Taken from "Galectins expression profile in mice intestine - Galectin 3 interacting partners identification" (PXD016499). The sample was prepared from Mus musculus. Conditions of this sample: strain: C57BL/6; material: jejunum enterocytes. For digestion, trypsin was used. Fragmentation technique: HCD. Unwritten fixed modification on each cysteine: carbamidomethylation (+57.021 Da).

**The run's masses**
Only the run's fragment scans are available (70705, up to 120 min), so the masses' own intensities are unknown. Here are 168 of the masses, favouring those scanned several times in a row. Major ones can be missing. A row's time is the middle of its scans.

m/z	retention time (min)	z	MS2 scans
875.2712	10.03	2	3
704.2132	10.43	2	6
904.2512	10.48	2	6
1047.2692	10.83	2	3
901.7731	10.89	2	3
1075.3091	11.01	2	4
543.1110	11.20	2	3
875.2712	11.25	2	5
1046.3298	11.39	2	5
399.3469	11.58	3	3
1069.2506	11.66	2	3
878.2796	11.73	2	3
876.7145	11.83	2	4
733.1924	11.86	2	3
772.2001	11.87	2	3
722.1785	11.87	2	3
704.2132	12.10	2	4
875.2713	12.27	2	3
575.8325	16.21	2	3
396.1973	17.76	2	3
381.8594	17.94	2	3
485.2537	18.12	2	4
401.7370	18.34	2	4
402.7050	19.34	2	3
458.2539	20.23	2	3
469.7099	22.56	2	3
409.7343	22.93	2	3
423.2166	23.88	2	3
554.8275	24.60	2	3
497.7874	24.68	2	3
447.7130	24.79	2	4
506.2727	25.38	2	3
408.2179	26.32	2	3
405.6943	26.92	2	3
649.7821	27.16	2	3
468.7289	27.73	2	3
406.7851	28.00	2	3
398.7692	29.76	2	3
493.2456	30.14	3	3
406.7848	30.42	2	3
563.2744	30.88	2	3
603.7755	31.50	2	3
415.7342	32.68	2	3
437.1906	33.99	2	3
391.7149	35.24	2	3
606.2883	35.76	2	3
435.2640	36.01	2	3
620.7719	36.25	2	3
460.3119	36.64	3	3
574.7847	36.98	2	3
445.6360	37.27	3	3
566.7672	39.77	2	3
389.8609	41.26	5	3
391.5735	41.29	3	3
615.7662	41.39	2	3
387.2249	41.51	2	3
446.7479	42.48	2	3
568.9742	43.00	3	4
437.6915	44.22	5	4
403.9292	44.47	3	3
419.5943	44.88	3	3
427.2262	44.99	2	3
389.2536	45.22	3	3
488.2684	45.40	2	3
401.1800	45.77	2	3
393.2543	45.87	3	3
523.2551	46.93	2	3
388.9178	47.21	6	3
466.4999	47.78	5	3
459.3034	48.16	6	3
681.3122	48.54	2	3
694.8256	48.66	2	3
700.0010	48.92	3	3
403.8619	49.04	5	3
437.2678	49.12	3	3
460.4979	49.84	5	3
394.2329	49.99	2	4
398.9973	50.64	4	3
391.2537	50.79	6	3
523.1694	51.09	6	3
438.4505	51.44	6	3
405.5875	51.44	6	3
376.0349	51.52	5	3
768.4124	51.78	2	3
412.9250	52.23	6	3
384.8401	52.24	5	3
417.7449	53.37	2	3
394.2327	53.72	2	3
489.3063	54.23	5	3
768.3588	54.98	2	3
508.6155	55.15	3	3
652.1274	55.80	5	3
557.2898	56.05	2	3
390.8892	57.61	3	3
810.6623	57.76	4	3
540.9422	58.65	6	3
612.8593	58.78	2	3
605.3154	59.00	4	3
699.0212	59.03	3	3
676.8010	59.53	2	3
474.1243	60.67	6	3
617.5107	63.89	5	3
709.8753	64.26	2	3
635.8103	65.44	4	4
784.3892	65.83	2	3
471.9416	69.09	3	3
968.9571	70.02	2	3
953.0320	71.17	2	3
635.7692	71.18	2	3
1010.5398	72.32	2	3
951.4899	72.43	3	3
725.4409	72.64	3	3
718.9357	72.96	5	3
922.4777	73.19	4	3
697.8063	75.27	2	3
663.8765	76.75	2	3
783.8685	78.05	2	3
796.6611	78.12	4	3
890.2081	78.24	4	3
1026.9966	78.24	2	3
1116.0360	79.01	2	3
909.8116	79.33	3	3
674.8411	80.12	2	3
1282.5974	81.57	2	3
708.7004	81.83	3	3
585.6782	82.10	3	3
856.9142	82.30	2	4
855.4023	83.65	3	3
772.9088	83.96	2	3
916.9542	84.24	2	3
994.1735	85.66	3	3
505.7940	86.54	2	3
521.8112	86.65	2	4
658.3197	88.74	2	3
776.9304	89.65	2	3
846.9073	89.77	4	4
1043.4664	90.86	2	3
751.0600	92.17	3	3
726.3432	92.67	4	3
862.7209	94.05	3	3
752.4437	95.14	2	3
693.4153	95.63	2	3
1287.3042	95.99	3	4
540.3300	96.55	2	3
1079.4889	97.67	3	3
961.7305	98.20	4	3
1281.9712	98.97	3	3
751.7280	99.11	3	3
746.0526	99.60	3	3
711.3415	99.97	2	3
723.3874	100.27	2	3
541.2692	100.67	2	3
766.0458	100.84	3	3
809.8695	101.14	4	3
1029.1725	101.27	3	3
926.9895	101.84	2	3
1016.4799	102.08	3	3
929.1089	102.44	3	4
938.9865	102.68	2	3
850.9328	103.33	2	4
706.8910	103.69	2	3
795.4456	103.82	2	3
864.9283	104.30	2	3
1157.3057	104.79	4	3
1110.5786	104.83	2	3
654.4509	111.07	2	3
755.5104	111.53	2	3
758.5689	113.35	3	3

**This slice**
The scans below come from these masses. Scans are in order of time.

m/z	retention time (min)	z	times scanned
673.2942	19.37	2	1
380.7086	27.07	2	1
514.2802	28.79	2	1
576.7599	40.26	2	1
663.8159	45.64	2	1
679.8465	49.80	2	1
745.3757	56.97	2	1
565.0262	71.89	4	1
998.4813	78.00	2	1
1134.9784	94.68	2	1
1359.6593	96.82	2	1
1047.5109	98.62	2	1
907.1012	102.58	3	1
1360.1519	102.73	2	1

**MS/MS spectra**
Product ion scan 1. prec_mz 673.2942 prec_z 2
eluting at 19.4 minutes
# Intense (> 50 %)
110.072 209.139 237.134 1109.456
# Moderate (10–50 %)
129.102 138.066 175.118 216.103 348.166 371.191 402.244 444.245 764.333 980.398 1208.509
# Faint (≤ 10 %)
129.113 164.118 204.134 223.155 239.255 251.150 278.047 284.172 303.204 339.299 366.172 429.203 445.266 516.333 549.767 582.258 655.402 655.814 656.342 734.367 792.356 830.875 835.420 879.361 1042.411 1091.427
Peptide: HVETN(deam)SCDVQR (0.99)
Matched peaks: 209.139 a2; 110.072 H immonium; 237.134 b2; 1109.456 y9; 980.398 y8; 348.166 b3-H2O; 1208.509 y10; 402.244 y3; 764.333 y6; 175.118 y1; 1091.427 y9-H2O; 582.258 b5; 366.172 b3; 879.361 y7; 129.113 R immonium

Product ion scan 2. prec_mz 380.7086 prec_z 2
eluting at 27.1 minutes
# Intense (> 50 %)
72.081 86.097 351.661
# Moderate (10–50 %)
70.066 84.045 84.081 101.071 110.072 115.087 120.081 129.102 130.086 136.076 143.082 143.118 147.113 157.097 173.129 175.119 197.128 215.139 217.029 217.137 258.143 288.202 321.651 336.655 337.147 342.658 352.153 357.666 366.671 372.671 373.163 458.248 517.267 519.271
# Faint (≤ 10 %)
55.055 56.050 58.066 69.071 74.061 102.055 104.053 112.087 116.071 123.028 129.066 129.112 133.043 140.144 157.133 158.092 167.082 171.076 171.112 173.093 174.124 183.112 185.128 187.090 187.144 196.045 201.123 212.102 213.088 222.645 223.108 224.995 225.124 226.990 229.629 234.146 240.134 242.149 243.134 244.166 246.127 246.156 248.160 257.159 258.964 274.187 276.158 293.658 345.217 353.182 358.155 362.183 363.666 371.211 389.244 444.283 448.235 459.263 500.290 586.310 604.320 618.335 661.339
Peptide: AAVACLR (0.95)
Matched peaks: 86.097 L/I immonium; 72.081 V immonium; 175.119 y1; 519.271 y4; 288.202 y2; 143.082 b2; 115.087 a2; 242.149 b3; 112.087 R-NH3 immonium; 133.043 C(cam) immonium; 129.112 R immonium; 618.335 y5; 448.235 y3; 586.310 b6; 158.092 y1-NH3

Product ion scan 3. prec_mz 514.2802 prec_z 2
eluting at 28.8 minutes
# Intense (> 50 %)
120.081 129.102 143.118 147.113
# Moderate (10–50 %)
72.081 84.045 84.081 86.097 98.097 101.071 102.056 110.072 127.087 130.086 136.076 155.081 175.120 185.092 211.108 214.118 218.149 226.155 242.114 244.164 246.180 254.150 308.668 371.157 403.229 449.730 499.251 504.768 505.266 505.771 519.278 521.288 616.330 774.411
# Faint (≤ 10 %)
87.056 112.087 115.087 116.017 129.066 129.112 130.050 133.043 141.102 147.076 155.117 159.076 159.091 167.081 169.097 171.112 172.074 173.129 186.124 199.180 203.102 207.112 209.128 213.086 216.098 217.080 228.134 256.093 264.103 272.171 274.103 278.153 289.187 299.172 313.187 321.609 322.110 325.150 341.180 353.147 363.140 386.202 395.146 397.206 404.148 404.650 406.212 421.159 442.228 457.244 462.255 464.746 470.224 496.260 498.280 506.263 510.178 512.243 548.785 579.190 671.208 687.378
Peptide: (+26)-VQSGNINAAK (0.90)
Matched peaks: 129.102 y1-H2O; 147.113 y1; 86.097 L/I immonium; 254.150 b2; 226.155 a2; 84.081 K-NH3 immonium; 774.411 y8; 130.086 y1-NH3; 98.097 a1; 505.771 prec-NH3++; 72.081 V immonium; 84.045 Q-NH3 immonium; 403.229 y4; 218.149 y2; 101.071 Q immonium; 687.378 y7; 87.056 N immonium; 512.243 b5; 341.180 b3; 313.187 a3; 299.172 int(INA); 386.202 y4-NH3; 289.187 y3

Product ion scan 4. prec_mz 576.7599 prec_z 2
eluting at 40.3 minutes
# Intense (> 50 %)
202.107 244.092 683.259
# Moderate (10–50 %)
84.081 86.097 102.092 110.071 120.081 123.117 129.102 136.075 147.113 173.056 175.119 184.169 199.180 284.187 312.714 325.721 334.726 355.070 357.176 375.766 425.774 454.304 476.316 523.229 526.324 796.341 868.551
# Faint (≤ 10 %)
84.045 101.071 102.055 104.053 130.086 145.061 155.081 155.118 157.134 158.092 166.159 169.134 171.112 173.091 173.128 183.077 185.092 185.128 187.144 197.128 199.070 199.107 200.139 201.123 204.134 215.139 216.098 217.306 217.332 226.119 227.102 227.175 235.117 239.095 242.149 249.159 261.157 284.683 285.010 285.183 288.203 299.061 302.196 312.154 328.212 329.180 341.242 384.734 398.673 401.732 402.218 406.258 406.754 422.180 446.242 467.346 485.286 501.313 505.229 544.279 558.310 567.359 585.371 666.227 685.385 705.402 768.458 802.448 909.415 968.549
Peptide: DGALICTSCR (0.99)
Matched peaks: 244.092 b3; 683.259 y5; 86.097 L/I immonium; 796.341 y6; 173.056 b2; 357.176 b4; 175.119 y1; 523.229 y4; 329.180 a4; 216.098 a3; 422.180 y3; 145.061 a2; 666.227 y5-NH3; 242.149 int(GAL); 158.092 y1-NH3; 398.673 y6++

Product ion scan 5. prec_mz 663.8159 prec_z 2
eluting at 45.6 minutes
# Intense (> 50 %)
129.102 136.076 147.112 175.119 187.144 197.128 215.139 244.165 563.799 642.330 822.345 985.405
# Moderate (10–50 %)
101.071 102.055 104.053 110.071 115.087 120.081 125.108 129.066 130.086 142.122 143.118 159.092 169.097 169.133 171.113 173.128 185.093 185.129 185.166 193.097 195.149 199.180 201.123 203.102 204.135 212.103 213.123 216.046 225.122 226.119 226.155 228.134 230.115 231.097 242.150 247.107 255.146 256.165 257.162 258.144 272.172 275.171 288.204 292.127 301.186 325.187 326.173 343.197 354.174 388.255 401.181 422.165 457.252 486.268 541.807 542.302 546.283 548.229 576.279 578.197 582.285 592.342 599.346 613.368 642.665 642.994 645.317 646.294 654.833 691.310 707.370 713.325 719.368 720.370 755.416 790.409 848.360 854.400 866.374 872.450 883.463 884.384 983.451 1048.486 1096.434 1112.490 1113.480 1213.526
Peptide: ITEEM(ox)DGFLQK (0.99)
Matched peaks: 187.144 a2; 129.102 y1-H2O; 147.112 y1; 215.139 b2; 197.128 b2-H2O; 101.071 Q immonium; 120.081 F immonium; 130.086 y1-NH3; 548.229 y9-NH3++; 854.400 y7; 275.171 y2; 388.255 y3; 257.162 y2-H2O; 258.144 y2-NH3; 983.451 y8; 707.370 y6; 592.342 y5; 102.055 E immonium; 1112.490 y9; 326.173 b3-H2O; 1048.486 y9-CH4SO; 104.053 M immonium; 1213.526 y10; 790.409 y7-CH4SO

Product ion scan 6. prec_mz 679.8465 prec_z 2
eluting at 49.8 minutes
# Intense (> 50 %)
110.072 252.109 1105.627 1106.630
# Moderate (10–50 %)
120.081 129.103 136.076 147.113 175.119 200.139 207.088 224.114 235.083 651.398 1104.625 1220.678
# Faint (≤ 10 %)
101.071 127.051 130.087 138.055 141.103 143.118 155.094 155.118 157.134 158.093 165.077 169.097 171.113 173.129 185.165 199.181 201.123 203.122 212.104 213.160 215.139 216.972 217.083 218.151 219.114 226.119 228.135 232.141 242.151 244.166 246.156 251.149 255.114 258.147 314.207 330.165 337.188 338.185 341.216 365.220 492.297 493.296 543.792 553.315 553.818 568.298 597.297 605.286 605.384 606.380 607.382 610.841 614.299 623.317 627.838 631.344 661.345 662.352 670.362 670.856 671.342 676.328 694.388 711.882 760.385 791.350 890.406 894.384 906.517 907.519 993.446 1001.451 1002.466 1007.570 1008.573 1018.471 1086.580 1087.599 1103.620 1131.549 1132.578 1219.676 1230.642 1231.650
Peptide: NLLQVDQNCVR (0.90)
Matched peaks: 175.119 y1; 200.139 a2; 228.135 b2; 890.406 y7; 1018.471 y8; 791.350 y6; 341.216 b3; 671.342 prec-NH3++; 158.093 y1-NH3; 1131.549 y9; 101.071 Q immonium; 676.328 y5; 1001.451 y8-NH3

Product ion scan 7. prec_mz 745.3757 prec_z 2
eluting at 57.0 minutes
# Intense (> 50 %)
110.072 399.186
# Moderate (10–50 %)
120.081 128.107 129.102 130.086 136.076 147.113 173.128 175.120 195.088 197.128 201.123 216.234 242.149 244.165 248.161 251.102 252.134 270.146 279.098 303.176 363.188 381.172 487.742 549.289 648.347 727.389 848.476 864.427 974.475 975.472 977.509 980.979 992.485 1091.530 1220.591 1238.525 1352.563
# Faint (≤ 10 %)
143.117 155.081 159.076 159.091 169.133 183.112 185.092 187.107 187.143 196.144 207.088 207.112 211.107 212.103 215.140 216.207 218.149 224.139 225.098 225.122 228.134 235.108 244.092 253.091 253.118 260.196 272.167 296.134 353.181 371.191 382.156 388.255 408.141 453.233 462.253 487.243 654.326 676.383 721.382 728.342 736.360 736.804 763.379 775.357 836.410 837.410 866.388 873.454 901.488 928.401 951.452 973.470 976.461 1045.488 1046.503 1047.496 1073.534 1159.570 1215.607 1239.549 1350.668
Peptide: (ac)-INEVQTDVSVDTK (0.75) / something unlisted (0.25)
Matched peaks: 399.186 b3; 129.102 y1-H2O; 270.146 b2; 147.113 y1; 864.427 y8; 992.485 y9; 128.107 a1; 975.472 y9-NH3; 130.086 y1-NH3; 974.475 y9-H2O; 252.134 b2-H2O; 487.742 y9-H2O++; 549.289 y5; 363.188 y3; 381.172 b3-H2O; 248.161 y2; 1220.591 y11; 242.149 a2; 648.347 y6; 763.379 y7; 736.360 prec-H2O++; 462.253 y4; 371.191 a3; 253.118 b2-NH3; 382.156 b3-NH3; 1073.534 y10-H2O

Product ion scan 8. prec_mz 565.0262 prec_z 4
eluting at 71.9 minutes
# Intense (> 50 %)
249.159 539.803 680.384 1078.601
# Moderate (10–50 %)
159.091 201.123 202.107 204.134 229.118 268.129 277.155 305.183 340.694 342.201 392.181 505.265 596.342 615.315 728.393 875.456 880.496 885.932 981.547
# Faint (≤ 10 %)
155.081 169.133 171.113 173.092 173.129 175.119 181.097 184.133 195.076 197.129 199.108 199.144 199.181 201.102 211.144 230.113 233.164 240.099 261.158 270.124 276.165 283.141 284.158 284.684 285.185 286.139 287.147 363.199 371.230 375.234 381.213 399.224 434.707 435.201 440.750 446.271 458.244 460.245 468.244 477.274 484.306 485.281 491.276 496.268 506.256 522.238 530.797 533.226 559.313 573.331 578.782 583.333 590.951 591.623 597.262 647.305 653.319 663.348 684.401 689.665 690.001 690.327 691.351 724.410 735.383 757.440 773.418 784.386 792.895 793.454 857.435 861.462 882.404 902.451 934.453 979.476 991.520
Peptide: ATQWGEDGRPFHFLFYTGK (0.90)
Matched peaks: 885.932 y15++; 875.456 y7; 615.315 y5; 305.183 y3; 728.393 y6; 159.091 W immonium; 204.134 y2; 590.951 y15+++; 283.141 b3-H2O; 155.081 b2-H2O; 735.383 y12++; 468.244 y4; 792.895 y13++; 173.092 b2; 857.435 y14++; 784.386 y13-NH3++
Another precursor seems to contribute: YIDLLPTSLPHAVTR, charge 3, m/z 565.99; its peaks: 175.119 y1; 276.165 y2; 277.155 b2; 375.234 y3; 392.181 b3; 446.271 y4; 505.265 b4; 583.333 y5; 680.384 y6; 880.496 y8; 981.547 y9; 1078.601 y10

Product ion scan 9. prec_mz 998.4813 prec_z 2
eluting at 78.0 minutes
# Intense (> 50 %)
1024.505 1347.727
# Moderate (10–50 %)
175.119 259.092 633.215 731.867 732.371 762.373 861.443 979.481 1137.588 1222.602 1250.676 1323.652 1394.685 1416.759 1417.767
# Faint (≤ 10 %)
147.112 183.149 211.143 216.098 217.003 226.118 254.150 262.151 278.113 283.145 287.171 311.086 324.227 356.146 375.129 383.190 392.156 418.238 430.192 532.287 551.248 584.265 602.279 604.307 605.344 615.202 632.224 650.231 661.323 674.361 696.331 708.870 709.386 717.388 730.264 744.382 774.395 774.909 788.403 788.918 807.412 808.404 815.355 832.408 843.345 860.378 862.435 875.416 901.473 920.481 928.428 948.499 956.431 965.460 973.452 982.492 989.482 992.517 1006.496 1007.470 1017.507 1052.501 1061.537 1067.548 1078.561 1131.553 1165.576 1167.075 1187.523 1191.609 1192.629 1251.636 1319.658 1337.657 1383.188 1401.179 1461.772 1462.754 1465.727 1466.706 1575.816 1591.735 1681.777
Peptide: TGGVDTAATGSVFDISNLDR (0.99)
Matched peaks: 1323.652 y12; 1394.685 y13; 1222.602 y11; 175.119 y1; 979.481 y8; 1078.561 y9; 1165.576 y10; 1465.727 y14; 604.307 y5; 216.098 b3; 717.388 y6; 989.482 prec-H2O++; 430.192 b5; 832.408 y7; 584.265 b7-H2O; 1681.777 y16; 1061.537 y9-NH3; 602.279 b7

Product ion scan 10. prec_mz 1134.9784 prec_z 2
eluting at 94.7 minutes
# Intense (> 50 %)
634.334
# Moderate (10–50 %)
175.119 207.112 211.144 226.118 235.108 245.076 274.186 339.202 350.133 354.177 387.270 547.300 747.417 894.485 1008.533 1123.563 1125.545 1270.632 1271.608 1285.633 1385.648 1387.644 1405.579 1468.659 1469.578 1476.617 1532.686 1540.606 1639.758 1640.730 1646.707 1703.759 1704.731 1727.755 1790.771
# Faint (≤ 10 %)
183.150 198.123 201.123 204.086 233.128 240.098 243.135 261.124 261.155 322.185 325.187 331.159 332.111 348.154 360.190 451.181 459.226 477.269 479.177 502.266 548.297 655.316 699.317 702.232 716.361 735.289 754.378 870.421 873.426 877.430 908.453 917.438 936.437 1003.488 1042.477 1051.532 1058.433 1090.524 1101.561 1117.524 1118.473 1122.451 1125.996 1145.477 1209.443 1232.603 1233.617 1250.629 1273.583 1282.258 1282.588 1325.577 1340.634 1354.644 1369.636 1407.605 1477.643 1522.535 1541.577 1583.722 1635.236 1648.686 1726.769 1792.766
Peptide: YADESGNM(ox)DFDNFISCLVR (0.99)
Matched peaks: 634.334 y5; 1123.563 y9; 1385.648 y11; 175.119 y1; 1008.533 y8; 747.417 y6; 1270.632 y10; 894.485 y7; 547.300 y4; 350.133 b3; 1703.759 y14; 1532.686 y12; 1639.758 y14-CH4SO; 274.186 y2; 245.076 int(DE); 387.270 y3; 1790.771 y15; 207.112 a2; 235.108 b2; 1646.707 y13; 479.177 b4; 332.111 int(DES); 1522.535 b13; 451.181 a4; 201.123 int(IS)

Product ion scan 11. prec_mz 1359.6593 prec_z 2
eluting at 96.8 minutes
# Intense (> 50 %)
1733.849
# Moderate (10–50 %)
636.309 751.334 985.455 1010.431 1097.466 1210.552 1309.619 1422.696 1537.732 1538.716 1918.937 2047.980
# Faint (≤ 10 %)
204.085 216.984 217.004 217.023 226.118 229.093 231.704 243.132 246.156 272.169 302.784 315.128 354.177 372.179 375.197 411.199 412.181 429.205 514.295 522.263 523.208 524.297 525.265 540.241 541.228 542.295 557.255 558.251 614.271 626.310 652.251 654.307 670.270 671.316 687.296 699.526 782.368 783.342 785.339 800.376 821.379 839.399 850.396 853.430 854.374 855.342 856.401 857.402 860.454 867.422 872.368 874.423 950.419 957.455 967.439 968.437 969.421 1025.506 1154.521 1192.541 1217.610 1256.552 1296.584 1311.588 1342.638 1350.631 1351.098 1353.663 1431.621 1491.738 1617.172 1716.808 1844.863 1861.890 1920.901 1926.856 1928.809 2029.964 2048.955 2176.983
Peptide: ISNGGLEEGQPVDLVLSCVDNFEAR (0.99)
Matched peaks: 1733.849 y15; 1210.552 y10; 1097.466 y9; 1918.937 y17; 985.455 b10; 636.309 y5; 1537.732 y13; 1422.696 y12; 1309.619 y11; 751.334 y6; 2047.980 y18; 1010.431 y8; 968.437 b10-NH3; 246.156 y2; 967.439 b10-H2O; 850.396 y7; 412.181 b5-NH3; 800.376 b8; 1716.808 y15-NH3; 375.197 y3; 654.307 b7-NH3; 783.342 b8-NH3; 1296.584 b13; 2176.983 y19; 522.263 y4; 243.132 int(LE); 429.205 b5; 857.402 b9; 1844.863 y16-NH3; 782.368 b8-H2O; 1861.890 y16; 226.118 int(QP); 514.295 a6; 1491.738 b15-NH3; 957.455 a10; 354.177 b4-H2O; 839.399 b9-H2O; 2029.964 y18-H2O; 315.128 int(EGQ); 1350.631 prec-H2O++; 1192.541 y10-H2O; 867.422 y15++; 542.295 b6; 525.265 b6-NH3; 229.093 int(NGG); 411.199 b5-H2O

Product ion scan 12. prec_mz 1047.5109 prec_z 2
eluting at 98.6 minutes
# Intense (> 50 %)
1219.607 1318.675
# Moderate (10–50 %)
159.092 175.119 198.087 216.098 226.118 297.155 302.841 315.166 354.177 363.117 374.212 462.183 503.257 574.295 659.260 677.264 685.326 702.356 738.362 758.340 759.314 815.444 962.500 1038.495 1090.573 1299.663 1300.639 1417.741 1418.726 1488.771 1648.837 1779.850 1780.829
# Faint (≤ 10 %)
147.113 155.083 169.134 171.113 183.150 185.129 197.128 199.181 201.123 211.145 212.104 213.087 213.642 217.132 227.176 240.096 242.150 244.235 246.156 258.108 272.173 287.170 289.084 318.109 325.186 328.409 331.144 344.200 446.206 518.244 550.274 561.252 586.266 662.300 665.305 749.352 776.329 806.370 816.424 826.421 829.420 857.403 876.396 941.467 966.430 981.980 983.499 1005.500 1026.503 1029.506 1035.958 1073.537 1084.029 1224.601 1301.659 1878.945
Peptide: NTVMCAVVEQFLQAEQAR (0.99)
Matched peaks: 1318.675 y11; 1219.607 y10; 1417.741 y12; 702.356 y6; 962.500 y8; 1090.573 y9; 815.444 y7; 216.098 b2; 574.295 y5; 315.166 b3; 1488.771 y13; 1779.850 y15; 175.119 y1; 297.155 b3-H2O; 759.314 b7-NH3; 198.087 b2-H2O; 374.212 y3; 462.183 int(VMCA); 758.340 b7-H2O; 1038.495 prec-H2O++; 503.257 y4; 685.326 y6-NH3; 363.117 int(MCA); 659.260 b6-H2O; 246.156 y2; 446.206 b4; 201.123 int(TV); 242.150 int(LQ); 1073.537 y9-NH3; 331.144 int(CAV); 1301.659 y11-NH3; 981.980 y17-NH3++; 857.403 b8-H2O; 171.113 int(AV); 240.096 int(EQ-H2O); 287.170 a3; 258.108 int(EQ)

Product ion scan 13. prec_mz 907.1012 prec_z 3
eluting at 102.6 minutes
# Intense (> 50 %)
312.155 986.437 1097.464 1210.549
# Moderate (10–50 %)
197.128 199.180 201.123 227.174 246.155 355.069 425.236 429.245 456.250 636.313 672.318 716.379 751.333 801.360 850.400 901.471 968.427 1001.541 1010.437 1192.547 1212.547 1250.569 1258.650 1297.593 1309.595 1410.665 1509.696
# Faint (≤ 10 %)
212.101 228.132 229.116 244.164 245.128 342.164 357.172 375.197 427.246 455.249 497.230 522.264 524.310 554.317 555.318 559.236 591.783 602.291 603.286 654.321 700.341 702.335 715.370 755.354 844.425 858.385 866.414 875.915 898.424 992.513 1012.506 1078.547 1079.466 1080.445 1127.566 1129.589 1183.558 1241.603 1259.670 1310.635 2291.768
Against scan 11, the neutral mass is about 0.98 Da heavier. The peaks in common include scan 11's y3, y4, y5, y6, y7, y8, y9 and y10. Moved by the same mass: that scan's b8 to 801.360, b9 to 858.385, b10 to 986.437.
Peptide: ISN(deam)GGLEEGQPVDLVLSCVDNFEAR (0.90)
Matched peaks: 1097.464 y9; 1210.549 y10; 986.437 b10; 312.155 int(PVD); 1010.437 y8; 751.333 y6; 1297.593 b13; 850.400 y7; 636.313 y5; 1410.665 b14; 968.427 b10-H2O; 201.123 b2; 672.318 b7; 801.360 b8; 246.155 y2; 425.236 int(PVDL); 1192.547 y10-H2O; 197.128 int(PV); 524.310 int(PVDLV); 1080.445 y9-NH3; 229.116 int(DL); 522.264 y4; 858.385 b9; 375.197 y3; 1079.466 y9-H2O; 228.132 int(GGL)

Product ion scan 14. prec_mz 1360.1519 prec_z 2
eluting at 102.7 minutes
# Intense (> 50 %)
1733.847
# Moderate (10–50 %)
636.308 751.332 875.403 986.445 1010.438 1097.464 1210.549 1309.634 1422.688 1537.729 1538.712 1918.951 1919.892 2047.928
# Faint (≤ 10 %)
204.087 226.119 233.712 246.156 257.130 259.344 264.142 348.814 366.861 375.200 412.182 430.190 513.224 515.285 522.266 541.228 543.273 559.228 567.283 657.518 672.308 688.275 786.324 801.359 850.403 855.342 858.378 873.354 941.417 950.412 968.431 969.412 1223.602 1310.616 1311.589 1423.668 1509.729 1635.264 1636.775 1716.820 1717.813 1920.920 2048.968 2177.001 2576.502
The same neutral mass as scan 13, in a different charge state and at about the same time. The peaks in common include scan 13's y3, y4, y5, y6, y7, y8, y9 and y10.
Peptide: ISN(deam)GGLEEGQPVDLVLSCVDNFEAR (0.90)
Matched peaks: 1733.847 y15; 1097.464 y9; 1210.549 y10; 1537.729 y13; 986.445 b10; 1918.951 y17; 636.308 y5; 1309.634 y11; 1010.438 y8; 1422.688 y12; 751.332 y6; 246.156 y2; 968.431 b10-H2O; 801.359 b8; 850.403 y7; 515.285 a6; 522.266 y4; 375.200 y3; 430.190 b5; 672.308 b7; 412.182 b5-H2O; 1717.813 y15-NH3 iso1; 2177.001 y19; 1636.775 y14; 858.378 b9; 1716.820 y15-NH3; 969.412 b10-NH3; 226.119 int(QP); 543.273 b6; 1509.729 b15

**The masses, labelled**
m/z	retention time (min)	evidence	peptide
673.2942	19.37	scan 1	HVETN(deam)SCDVQR
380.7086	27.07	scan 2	AAVACLR
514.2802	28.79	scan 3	(+26)-VQSGNINAAK
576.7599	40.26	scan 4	DGALICTSCR
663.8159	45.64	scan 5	ITEEM(ox)DGFLQK
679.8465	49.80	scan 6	NLLQVDQNCVR
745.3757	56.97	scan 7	(ac)-INEVQTDVSVDTK (uncertain)
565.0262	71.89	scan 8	ATQWGEDGRPFHFLFYTGK
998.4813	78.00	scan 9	TGGVDTAATGSVFDISNLDR
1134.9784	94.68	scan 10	YADESGNM(ox)DFDNFISCLVR
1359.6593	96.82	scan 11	ISNGGLEEGQPVDLVLSCVDNFEAR
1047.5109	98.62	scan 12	NTVMCAVVEQFLQAEQAR
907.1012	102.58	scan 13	ISN(deam)GGLEEGQPVDLVLSCVDNFEAR
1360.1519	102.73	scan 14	ISN(deam)GGLEEGQPVDLVLSCVDNFEAR